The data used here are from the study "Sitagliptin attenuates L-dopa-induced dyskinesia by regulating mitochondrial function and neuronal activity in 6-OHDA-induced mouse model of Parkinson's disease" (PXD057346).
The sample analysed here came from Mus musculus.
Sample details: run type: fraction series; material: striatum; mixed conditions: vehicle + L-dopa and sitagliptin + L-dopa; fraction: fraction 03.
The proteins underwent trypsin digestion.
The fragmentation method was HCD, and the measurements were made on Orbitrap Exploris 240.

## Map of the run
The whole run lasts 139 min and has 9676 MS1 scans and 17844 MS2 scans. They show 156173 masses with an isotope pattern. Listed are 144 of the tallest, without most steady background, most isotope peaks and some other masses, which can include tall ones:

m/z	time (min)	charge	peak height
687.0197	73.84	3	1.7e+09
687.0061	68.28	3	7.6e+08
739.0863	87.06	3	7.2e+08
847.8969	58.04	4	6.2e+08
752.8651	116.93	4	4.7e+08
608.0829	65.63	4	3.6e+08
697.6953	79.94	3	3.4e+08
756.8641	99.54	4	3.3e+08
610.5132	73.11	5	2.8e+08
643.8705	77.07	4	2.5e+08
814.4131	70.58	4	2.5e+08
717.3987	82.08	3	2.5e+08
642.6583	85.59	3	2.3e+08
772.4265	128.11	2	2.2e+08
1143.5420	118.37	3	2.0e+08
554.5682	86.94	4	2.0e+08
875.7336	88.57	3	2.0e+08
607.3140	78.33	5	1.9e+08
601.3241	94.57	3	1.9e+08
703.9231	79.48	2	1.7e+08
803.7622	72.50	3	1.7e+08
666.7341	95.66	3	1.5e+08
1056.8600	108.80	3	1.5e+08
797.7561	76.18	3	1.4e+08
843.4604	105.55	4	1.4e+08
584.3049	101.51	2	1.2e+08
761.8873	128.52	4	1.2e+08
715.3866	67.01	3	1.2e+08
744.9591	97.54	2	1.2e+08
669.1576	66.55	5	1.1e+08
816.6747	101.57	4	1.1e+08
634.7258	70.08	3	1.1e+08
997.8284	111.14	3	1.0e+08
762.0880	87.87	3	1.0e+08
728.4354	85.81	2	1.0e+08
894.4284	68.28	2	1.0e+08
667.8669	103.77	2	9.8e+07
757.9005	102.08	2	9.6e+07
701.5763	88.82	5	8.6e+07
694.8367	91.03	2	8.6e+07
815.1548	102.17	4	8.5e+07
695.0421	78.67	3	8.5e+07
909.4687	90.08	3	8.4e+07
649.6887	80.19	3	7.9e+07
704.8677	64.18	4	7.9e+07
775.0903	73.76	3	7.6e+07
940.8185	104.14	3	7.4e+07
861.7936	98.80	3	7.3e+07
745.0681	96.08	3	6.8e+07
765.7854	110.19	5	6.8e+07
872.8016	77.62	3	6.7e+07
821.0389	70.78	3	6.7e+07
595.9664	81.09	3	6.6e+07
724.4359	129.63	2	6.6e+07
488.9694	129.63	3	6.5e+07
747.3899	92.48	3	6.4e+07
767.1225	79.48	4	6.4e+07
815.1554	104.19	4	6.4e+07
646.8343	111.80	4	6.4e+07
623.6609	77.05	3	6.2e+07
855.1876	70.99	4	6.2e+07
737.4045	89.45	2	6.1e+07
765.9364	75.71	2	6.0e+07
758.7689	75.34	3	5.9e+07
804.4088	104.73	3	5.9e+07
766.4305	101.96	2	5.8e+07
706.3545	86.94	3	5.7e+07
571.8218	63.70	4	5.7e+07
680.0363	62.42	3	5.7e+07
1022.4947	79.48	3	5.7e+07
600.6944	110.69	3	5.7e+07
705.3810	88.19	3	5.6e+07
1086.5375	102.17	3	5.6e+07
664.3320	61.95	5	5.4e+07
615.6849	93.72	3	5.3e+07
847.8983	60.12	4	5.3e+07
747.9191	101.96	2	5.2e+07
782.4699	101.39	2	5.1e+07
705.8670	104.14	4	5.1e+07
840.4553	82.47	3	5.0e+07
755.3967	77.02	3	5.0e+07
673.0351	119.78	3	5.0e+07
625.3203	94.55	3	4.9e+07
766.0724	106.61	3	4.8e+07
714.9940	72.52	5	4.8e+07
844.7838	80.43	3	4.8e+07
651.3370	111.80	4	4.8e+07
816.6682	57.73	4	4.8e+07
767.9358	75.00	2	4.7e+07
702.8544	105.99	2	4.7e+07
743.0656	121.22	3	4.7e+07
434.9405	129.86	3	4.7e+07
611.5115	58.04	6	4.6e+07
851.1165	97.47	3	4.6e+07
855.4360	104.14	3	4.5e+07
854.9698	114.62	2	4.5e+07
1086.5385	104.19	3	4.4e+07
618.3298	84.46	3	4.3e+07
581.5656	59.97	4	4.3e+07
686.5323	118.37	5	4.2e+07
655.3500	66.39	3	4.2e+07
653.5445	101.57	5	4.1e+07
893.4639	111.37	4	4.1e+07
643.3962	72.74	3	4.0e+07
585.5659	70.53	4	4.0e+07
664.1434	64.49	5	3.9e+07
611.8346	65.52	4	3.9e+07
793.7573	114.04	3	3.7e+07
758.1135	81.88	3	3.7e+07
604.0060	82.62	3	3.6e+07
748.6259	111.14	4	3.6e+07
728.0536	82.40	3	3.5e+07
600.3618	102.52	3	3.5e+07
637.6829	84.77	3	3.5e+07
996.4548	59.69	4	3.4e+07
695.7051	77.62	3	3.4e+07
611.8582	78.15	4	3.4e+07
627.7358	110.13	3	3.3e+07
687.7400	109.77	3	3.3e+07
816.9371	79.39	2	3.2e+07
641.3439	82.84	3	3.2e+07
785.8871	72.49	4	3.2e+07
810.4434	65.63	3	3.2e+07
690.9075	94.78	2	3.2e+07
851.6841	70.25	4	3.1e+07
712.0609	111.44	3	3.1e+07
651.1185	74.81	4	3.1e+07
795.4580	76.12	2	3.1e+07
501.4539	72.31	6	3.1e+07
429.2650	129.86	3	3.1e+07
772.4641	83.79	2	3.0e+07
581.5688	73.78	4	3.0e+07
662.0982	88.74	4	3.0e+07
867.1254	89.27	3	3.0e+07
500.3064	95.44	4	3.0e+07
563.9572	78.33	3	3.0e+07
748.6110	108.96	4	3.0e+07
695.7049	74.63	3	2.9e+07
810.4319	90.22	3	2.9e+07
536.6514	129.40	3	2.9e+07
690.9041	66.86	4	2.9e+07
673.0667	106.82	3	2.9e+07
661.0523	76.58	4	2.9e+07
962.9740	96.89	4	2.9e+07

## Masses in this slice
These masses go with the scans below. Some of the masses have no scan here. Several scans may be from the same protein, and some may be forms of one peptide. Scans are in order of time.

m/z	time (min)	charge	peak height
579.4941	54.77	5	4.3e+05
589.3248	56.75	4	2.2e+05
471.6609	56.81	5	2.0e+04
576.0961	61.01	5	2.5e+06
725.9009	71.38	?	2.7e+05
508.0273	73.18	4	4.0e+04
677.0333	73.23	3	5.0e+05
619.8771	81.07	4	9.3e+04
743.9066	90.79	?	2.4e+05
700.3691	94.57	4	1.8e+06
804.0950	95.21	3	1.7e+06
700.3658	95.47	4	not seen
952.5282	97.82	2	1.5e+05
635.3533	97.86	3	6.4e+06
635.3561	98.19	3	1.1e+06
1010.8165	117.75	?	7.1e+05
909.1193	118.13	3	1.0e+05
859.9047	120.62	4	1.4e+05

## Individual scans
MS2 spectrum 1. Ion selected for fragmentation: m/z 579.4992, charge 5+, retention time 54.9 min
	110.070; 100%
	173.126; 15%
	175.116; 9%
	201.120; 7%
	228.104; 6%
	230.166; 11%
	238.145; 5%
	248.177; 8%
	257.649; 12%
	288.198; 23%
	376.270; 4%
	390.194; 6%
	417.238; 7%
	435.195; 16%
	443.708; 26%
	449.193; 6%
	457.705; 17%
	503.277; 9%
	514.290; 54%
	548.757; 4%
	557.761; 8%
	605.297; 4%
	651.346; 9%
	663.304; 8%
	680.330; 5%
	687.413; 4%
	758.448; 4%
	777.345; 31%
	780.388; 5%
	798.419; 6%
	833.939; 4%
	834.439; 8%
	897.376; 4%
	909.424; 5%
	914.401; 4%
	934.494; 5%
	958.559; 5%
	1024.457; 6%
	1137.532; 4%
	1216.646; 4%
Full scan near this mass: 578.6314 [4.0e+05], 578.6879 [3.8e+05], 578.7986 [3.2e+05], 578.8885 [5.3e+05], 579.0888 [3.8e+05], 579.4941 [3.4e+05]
Best match: (+229.16)-C(+57.02)IC(+57.02)NHLSLATK(+229.16)LDEEHPELR
How sure: very high
Protein: Secernin-1 (Scrn1, Q9CZC8)
Peaks accounted for:
- 110.070: immonium H
- 173.126: internal LS-CO
- 175.116: y1+
- 201.120: internal LS
- 230.166: whole tag
- 257.649: y4++
- 288.198: y2+
- 390.194: b1+
- 417.238: y3+
- 449.193: b5-NH3++
- 457.705: b5++
- 503.277: b2+
- 514.290: y4+
- 548.757: b7-H2O++
- 557.761: b7++
- 605.297: b8-H2O++
- 651.346: y5+
- 663.304: b3+
- 687.413: internal TK(+229.16)LD
- 777.345: b4+
- 780.388: y6+
- 798.419: y11++
- 833.939: y12++
- 834.439: y12++ isotope
- 897.376: b5-NH3+
- 909.424: y7+
- 914.401: b5+
- 1024.457: y8+
- 1137.532: y9+

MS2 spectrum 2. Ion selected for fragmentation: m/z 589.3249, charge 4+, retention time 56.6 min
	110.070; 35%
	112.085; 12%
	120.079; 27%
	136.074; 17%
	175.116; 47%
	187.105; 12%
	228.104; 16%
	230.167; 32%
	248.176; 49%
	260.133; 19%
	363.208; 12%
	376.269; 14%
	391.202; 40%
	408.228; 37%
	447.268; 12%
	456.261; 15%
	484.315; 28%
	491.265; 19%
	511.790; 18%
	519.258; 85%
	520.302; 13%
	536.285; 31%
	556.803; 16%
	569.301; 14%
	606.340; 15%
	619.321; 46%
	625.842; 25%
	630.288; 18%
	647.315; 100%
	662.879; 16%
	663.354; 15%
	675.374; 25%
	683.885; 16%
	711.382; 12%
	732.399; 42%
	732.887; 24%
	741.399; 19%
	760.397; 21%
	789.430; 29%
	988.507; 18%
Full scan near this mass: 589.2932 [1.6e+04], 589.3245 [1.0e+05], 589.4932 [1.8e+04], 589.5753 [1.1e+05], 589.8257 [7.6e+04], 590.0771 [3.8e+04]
Best match: RAYQQILDVLDENRRPVLR
How sure: very high
Protein: Mitochondrial fission factor (Mff, Q6PCP5)
Peaks accounted for:
- 112.085: immonium R-NH3
- 136.074: immonium Y
- 175.116: y1+
- 260.133: b4++
- 363.208: a3+
- 391.202: b3+
- 447.268: y7-NH3++
- 456.261: y11+++
- 484.315: y4+
- 491.265: a4+
- 511.790: y8-NH3++
- 519.258: b4+
- 520.302: y8++
- 569.301: y9-NH3++
- 619.321: a5+
- 625.842: y10-NH3++
- 630.288: b5-NH3+
- 647.315: b5+
- 675.374: y11-NH3++
- 683.885: y11++
- 732.399: y12-H2O++
- 732.887: y12-NH3++
- 741.399: y12++
- 760.397: b6+
- 789.430: y13-NH3++
- 988.507: b8+

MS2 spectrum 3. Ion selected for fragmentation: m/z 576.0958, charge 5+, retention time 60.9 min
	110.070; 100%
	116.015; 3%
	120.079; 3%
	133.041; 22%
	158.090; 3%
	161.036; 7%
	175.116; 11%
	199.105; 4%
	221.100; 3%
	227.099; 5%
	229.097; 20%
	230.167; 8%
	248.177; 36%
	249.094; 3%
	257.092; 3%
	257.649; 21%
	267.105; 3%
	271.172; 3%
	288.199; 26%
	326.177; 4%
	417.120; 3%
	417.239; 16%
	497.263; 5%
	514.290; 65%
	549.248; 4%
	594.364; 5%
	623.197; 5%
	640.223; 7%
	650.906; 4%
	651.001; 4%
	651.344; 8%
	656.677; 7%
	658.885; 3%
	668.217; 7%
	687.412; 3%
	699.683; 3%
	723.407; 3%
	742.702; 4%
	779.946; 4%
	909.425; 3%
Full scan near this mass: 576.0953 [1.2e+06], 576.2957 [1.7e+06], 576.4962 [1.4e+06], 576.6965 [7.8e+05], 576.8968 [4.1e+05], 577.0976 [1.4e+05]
Best match: (+229.16)-C(+57.02)IC(+57.02)N(-17.03)HLSLATK(+229.16)LDEEHPELR
How sure: very low
Protein: Secernin-1 (Scrn1, Q9CZC8), if the peptide is right
Peaks accounted for:
- 110.070: immonium H
- 133.041: immonium C(cam)
- 158.090: y1-NH3+
- 175.116: y1+
- 199.105: internal PE-CO
- 227.099: internal PE
- 230.167: whole tag
- 249.094: internal EH-H2O
- 257.649: y4++
- 267.105: internal EH
- 271.172: y2-NH3+
- 288.199: y2+
- 326.177: y5++
- 417.239: y3+
- 497.263: y4-NH3+
- 514.290: y4+
- 549.248: b7++
- 651.344: y5+
- 656.677: b13+++
- 687.412: internal TK(+229.16)LD
- 699.683: b14+++
- 742.702: b15+++
- 909.425: y7+

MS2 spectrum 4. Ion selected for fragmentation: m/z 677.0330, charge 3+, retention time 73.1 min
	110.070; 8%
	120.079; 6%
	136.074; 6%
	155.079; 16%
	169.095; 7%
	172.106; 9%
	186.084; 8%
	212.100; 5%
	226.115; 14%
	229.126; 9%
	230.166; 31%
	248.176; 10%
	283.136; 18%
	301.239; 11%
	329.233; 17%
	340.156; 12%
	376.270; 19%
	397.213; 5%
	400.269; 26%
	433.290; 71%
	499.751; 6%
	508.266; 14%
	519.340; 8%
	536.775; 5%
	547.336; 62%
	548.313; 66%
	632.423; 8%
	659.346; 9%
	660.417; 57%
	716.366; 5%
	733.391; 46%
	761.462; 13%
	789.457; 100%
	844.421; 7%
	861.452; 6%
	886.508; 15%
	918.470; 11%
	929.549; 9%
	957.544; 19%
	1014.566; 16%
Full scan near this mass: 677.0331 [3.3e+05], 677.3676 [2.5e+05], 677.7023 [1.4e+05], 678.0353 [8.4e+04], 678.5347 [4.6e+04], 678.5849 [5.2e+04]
Best match: (+229.16)-VAFLEPAGPGQGQN(+0.98)GK(+229.16)
How sure: very high
Protein: Amphoterin-induced protein 1 (Amigo1, Q80ZD8)
Peaks accounted for:
- 120.079: immonium F
- 155.079: internal GP
- 169.095: internal PA
- 186.084: internal GQ
- 212.100: internal GPG
- 226.115: internal PAG
- 230.166: whole tag
- 283.136: internal PGQ
- 301.239: a1+
- 329.233: b1+
- 340.156: internal GPGQ
- 376.270: y1+
- 400.269: b2+
- 433.290: y2+
- 499.751: y8-NH3++
- 508.266: y8++
- 519.340: a3+
- 536.775: y9++
- 547.336: b3+
- 548.313: y3+
- 632.423: a4+
- 659.346: y4-NH3+
- 660.417: b4+
- 716.366: y5-NH3+
- 733.391: y5+
- 761.462: a5+
- 789.457: b5+
- 844.421: y6-NH3+
- 861.452: y6+
- 886.508: b6+
- 918.470: y7+
- 929.549: a7+
- 957.544: b7+
- 1014.566: b8+

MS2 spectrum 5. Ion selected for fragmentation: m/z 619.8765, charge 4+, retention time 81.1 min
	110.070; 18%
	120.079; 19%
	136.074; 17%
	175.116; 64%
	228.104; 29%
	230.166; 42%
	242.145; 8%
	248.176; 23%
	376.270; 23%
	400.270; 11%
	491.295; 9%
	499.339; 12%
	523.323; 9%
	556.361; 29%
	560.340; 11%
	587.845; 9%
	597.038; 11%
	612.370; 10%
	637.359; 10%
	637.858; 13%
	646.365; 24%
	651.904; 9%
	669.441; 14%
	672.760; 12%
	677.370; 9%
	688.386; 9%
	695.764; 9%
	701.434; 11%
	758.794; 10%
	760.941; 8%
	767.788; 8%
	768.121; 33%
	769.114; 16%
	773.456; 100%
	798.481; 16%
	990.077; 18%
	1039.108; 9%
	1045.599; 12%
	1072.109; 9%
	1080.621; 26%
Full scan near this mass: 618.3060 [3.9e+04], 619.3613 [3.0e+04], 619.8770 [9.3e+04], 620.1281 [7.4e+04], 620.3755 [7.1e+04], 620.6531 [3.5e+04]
Best match: (+229.16)-GLVGIEFK(+229.16)EK(+229.16)LLSAER
How sure: very high
Protein: Desmoplakin (Dsp, E9Q557)
Peaks accounted for:
- 120.079: immonium F
- 175.116: y1+
- 230.166: whole tag
- 400.270: b2+
- 499.339: b3+
- 523.323: y7++
- 556.361: b4+
- 560.340: y10+++
- 587.845: y8++
- 597.038: b10+++
- 651.904: b8++
- 669.441: b5+
- 688.386: y6+
- 701.434: b13+++
- 768.121: b15+++
- 798.481: b6+
- 1039.108: y14++

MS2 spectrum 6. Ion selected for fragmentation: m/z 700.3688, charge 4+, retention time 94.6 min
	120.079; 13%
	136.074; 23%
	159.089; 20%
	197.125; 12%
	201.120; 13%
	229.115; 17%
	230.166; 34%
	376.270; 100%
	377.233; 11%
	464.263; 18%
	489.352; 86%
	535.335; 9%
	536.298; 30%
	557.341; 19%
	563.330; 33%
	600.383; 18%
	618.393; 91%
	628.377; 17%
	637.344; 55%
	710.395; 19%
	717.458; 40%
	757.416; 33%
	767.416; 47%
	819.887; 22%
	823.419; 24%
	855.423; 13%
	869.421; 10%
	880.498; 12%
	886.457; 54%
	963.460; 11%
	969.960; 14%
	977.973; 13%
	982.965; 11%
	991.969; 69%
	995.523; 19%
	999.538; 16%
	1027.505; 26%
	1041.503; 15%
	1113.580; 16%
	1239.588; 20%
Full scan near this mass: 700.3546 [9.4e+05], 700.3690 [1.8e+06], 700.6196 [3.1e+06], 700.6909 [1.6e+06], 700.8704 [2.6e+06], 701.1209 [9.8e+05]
Best match: (+229.16)-FSVFGIDEDERNVSTGVVELK(+229.16)
How sure: very high
Protein: Synaptotagmin-12 (Syt12, Q920N7)
Peaks accounted for:
- 120.079: immonium F
- 201.120: internal ID-CO
- 229.115: internal ID
- 230.166: whole tag
- 376.270: y1+
- 377.233: b1+
- 464.263: b2+
- 489.352: y2+
- 535.335: a3+
- 563.330: b3+
- 600.383: y3-H2O+
- 618.393: y3+
- 710.395: b4+
- 717.458: y4+
- 767.416: b5+
- 819.887: b12++
- 869.421: b13++
- 880.498: b6+
- 963.460: b15++
- 982.965: b16-H2O++
- 991.969: b16++
- 995.523: b7+
- 1041.503: b17++
- 1239.588: b9+

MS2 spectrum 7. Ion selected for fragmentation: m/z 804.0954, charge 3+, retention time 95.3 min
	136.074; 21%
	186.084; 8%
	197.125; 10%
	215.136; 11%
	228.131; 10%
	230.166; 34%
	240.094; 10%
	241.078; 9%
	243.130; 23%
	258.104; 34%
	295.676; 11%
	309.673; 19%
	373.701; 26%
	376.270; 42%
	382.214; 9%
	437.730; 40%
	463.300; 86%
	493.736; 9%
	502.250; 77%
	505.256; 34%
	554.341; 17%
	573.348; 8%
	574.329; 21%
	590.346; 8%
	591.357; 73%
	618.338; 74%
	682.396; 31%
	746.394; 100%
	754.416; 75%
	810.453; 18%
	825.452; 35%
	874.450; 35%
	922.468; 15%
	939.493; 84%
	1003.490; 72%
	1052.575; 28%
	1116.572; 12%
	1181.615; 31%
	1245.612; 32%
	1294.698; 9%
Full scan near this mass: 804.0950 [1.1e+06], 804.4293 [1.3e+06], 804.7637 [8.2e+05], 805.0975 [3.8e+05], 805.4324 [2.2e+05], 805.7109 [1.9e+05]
Best match: (+229.16)-M(+15.99)QLQQELELLNAYQSK(+229.16)
How sure: very high
Protein: Serine/threonine-protein kinase TAO1 (Taok1, Q5F2E8)
Peaks accounted for:
- 136.074: immonium Y
- 186.084: internal NA
- 215.136: internal EL-CO
- 228.131: internal LN
- 230.166: whole tag
- 240.094: internal QE-H2O
- 243.130: internal EL
- 258.104: internal QE
- 376.270: y1+
- 463.300: y2+
- 505.256: b2+
- 554.341: b3-CH4SO+
- 573.348: y3-H2O+
- 574.329: y3-NH3+
- 590.346: a3+
- 591.357: y3+
- 618.338: b3+
- 682.396: b4-CH4SO+
- 746.394: b4+
- 754.416: y4+
- 810.453: b5-CH4SO+
- 825.452: y5+
- 874.450: b5+
- 922.468: y6-NH3+
- 939.493: y6+
- 1003.490: b6+
- 1052.575: y7+
- 1116.572: b7+
- 1181.615: b8-CH4SO+
- 1245.612: b8+
- 1294.698: y9+

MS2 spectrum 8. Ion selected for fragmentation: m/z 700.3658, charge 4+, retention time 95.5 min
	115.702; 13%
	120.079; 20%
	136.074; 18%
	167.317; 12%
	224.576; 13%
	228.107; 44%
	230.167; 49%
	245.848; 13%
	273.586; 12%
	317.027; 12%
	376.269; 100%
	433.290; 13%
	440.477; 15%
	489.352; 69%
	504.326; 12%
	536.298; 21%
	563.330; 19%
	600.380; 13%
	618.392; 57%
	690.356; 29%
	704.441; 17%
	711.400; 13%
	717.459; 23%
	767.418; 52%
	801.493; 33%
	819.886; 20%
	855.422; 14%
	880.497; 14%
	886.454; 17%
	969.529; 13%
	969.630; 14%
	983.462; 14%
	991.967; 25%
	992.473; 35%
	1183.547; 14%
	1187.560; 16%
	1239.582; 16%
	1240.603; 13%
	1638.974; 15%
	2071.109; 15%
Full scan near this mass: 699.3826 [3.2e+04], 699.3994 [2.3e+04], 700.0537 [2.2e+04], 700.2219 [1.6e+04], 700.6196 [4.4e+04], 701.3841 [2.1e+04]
The same precursor as scan 6. Shared peaks include scan 6's b6+, b9+, b12++, b16++, y1+, y2+, y3+ and y4+.
Best match: (+229.16)-FSVFGIDEDERNVSTGVVELK(+229.16)
How sure: high
Protein: Synaptotagmin-12 (Syt12, Q920N7)
Peaks accounted for:
- 120.079: immonium F
- 230.167: whole tag
- 376.269: y1+
- 489.352: y2+
- 563.330: b3+
- 600.380: y3-H2O+
- 618.392: y3+
- 717.459: y4+
- 767.418: b5+
- 819.886: b12++
- 880.497: b6+
- 983.462: b16-NH3++
- 991.967: b16++
- 992.473: b16++ isotope
- 1239.582: b9+
Probable co-eluting peptide: (+229.16)-MESLPLGDDLPSLQK(+229.16) (3+, m/z 701.05): y2+ 504.326, b4+ 690.356, y4+ 704.441, y5+ 801.493, b9+ 1187.560

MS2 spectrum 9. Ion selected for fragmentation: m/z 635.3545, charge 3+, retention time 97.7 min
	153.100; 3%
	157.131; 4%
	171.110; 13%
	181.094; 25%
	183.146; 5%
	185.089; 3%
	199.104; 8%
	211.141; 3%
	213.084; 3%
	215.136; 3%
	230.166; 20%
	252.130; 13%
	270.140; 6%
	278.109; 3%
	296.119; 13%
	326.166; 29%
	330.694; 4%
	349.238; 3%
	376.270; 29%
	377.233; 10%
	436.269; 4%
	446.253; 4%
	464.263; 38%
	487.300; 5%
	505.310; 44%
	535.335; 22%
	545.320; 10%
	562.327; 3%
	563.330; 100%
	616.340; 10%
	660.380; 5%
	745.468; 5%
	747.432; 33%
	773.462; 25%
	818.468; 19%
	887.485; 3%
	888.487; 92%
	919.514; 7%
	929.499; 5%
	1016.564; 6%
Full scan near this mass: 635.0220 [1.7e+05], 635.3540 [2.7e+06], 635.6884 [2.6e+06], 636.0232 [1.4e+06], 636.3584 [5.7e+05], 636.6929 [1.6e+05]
Best match: (+229.16)-FSVPLDPTALEEK(+229.16)
How sure: very high
Protein: Synaptotagmin-12 (Syt12, Q920N7)
Peaks accounted for:
- 171.110: internal PT-CO
- 181.094: internal PT-H2O
- 183.146: internal PL-CO
- 185.089: internal DP-CO
- 199.104: internal PT
- 211.141: internal PL
- 213.084: internal DP
- 230.166: whole tag
- 252.130: internal PTA-H2O
- 270.140: internal PTA
- 326.166: internal PLD
- 349.238: a1+
- 376.270: y1+
- 377.233: b1+
- 436.269: a2+
- 446.253: b2-H2O+
- 464.263: b2+
- 487.300: y2-H2O+
- 505.310: y2+
- 535.335: a3+
- 545.320: b3-H2O+
- 563.330: b3+
- 616.340: y3-H2O+
- 660.380: b4+
- 745.468: a5+
- 747.432: y4+
- 773.462: b5+
- 818.468: y5+
- 888.487: b6+
- 919.514: y6+
- 1016.564: y7+

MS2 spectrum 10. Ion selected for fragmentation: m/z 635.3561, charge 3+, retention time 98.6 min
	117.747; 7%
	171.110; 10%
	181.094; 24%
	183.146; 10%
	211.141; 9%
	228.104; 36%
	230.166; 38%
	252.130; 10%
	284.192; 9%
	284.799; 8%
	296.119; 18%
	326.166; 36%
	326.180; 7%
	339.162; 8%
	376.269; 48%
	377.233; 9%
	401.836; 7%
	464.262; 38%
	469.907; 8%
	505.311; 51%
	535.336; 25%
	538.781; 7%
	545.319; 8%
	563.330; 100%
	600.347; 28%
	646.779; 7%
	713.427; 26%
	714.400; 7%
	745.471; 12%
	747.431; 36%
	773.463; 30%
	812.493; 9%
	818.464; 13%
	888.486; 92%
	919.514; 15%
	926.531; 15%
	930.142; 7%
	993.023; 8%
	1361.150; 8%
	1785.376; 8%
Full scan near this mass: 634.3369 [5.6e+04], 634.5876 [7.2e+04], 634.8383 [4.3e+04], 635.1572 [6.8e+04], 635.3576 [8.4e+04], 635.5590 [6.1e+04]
The same precursor as scan 9. The peaks in common include scan 9's b3+, b5+, b6+, y1+, y2+, y4+, y5+ and y6+.
Best match: (+229.16)-FSVPLDPTALEEK(+229.16)
How sure: very high
Protein: Synaptotagmin-12 (Syt12, Q920N7)
Peaks accounted for:
- 183.146: internal PL-CO
- 211.141: internal PL
- 230.166: whole tag
- 326.166: internal PLD
- 376.269: y1+
- 377.233: b1+
- 464.262: b2+
- 505.311: y2+
- 535.336: a3+
- 545.319: b3-H2O+
- 563.330: b3+
- 745.471: a5+
- 747.431: y4+
- 773.463: b5+
- 818.464: y5+
- 888.486: b6+
- 919.514: y6+

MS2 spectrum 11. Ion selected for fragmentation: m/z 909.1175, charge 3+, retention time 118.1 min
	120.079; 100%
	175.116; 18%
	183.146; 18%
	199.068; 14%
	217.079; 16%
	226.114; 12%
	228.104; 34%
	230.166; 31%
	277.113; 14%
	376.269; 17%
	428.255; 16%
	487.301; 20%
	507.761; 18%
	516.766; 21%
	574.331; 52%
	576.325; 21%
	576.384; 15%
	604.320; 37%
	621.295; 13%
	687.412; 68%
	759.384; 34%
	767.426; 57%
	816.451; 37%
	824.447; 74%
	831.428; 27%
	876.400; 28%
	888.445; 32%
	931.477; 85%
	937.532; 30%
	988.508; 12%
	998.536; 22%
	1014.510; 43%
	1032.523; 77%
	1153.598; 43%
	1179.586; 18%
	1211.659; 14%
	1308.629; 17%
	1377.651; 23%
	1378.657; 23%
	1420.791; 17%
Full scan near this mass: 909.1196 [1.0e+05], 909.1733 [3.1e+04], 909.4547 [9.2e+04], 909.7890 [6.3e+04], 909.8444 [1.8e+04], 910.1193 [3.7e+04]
Best match: (+229.16)-GSLSIEDTFESISELGPLELM(+15.99)GR
How sure: very high
Protein: Synaptotagmin-12 (Syt12, Q920N7)
Peaks accounted for:
- 120.079: immonium F
- 175.116: y1+
- 199.068: internal DT-H2O
- 217.079: internal DT
- 230.166: whole tag
- 277.113: internal FE
- 428.255: y4-CH4SO+
- 487.301: b3+
- 574.331: b4+
- 621.295: y5+
- 687.412: b5+
- 767.426: y7-CH4SO+
- 816.451: b6+
- 824.447: y8-CH4SO+
- 831.428: y7+
- 888.445: y8+
- 931.477: b7+
- 937.532: y9-CH4SO+
- 1014.510: b8-H2O+
- 1032.523: b8+
- 1153.598: y11-CH4SO+
- 1179.586: b9+
- 1308.629: b10+
- 1377.651: b11-H2O+
- 1378.657: b11-H2O+ isotope

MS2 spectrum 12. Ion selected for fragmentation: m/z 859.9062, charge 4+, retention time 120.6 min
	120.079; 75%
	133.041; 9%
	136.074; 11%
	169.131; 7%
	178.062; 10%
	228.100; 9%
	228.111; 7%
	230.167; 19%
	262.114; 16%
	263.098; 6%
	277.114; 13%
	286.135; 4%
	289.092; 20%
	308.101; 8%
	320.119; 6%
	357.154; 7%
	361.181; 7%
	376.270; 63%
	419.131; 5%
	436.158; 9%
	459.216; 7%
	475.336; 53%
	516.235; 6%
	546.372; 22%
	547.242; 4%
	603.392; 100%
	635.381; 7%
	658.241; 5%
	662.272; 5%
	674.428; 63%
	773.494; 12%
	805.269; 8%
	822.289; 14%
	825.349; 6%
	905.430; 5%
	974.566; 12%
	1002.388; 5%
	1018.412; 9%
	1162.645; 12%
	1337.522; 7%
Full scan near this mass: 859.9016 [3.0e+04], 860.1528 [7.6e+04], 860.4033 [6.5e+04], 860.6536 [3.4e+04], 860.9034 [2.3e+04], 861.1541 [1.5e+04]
Best match: FNVGEDC(+57.02)PVFDGLFEFC(+57.02)QLSTGGSVAGAVK(+229.16)
How sure: high
Protein: Histone deacetylase 2 (Hdac2, P70288)
Peaks accounted for:
- 120.079: immonium F
- 133.041: immonium C(cam)
- 230.167: whole tag
- 262.114: b2+
- 263.098: internal FD
- 277.114: internal FE
- 286.135: internal VGE
- 289.092: internal C(+57.02)Q
- 308.101: internal FC(+57.02)
- 320.119: internal FDG
- 357.154: internal C(+57.02)PV
- 361.181: b3+
- 376.270: y1+
- 436.158: internal FC(+57.02)Q
- 459.216: internal PVFD
- 475.336: y2+
- 516.235: internal PVFDG
- 546.372: y3+
- 547.242: b5+
- 603.392: y4+
- 662.272: b6+
- 674.428: y5+
- 773.494: y6+
- 805.269: b7-NH3+
- 822.289: b7+
- 974.566: y9+
- 1018.412: b9+
- 1162.645: y11+
- 1337.522: b12+

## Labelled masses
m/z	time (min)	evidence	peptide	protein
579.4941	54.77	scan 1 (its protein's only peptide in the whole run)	(+229.16)-C(+57.02)IC(+57.02)NHLSLATK(+229.16)LDEEHPELR	Scrn1 (rests on one peptide)
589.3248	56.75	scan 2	RAYQQILDVLDENRRPVLR	Mff
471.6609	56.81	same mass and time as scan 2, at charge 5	RAYQQILDVLDENRRPVLR	Mff
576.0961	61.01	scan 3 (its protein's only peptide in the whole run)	(+229.16)-C(+57.02)IC(+57.02)N(-17.03)HLSLATK(+229.16)LDEEHPELR (only a guess)	Scrn1, if the peptide is right (rests on one peptide)
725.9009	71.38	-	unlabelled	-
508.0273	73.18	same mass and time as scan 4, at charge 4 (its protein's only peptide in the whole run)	(+229.16)-VAFLEPAGPGQGQN(+0.98)GK(+229.16)	Amigo1 (rests on one peptide)
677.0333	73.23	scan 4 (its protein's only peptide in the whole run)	(+229.16)-VAFLEPAGPGQGQN(+0.98)GK(+229.16)	Amigo1 (rests on one peptide)
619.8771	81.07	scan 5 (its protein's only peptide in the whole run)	(+229.16)-GLVGIEFK(+229.16)EK(+229.16)LLSAER	Dsp (rests on one peptide)
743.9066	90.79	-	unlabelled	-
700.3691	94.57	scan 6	(+229.16)-FSVFGIDEDERNVSTGVVELK(+229.16)	Syt12
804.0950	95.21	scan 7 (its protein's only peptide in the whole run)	(+229.16)-M(+15.99)QLQQELELLNAYQSK(+229.16)	Taok1 (rests on one peptide)
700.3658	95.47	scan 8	(+229.16)-FSVFGIDEDERNVSTGVVELK(+229.16)	Syt12
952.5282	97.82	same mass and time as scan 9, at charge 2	(+229.16)-FSVPLDPTALEEK(+229.16)	Syt12
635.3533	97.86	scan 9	(+229.16)-FSVPLDPTALEEK(+229.16)	Syt12
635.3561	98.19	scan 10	(+229.16)-FSVPLDPTALEEK(+229.16)	Syt12
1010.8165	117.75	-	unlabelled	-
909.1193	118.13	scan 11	(+229.16)-GSLSIEDTFESISELGPLELM(+15.99)GR	Syt12
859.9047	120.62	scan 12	FNVGEDC(+57.02)PVFDGLFEFC(+57.02)QLSTGGSVAGAVK(+229.16)	Hdac2

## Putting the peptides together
- Scans 6, 8, 9, 10 and 11: 3 peptides of Synaptotagmin-12 (Syt12, Q920N7). These scans cover residues 96-118, 221-233 and 237-257 of its 421 residues.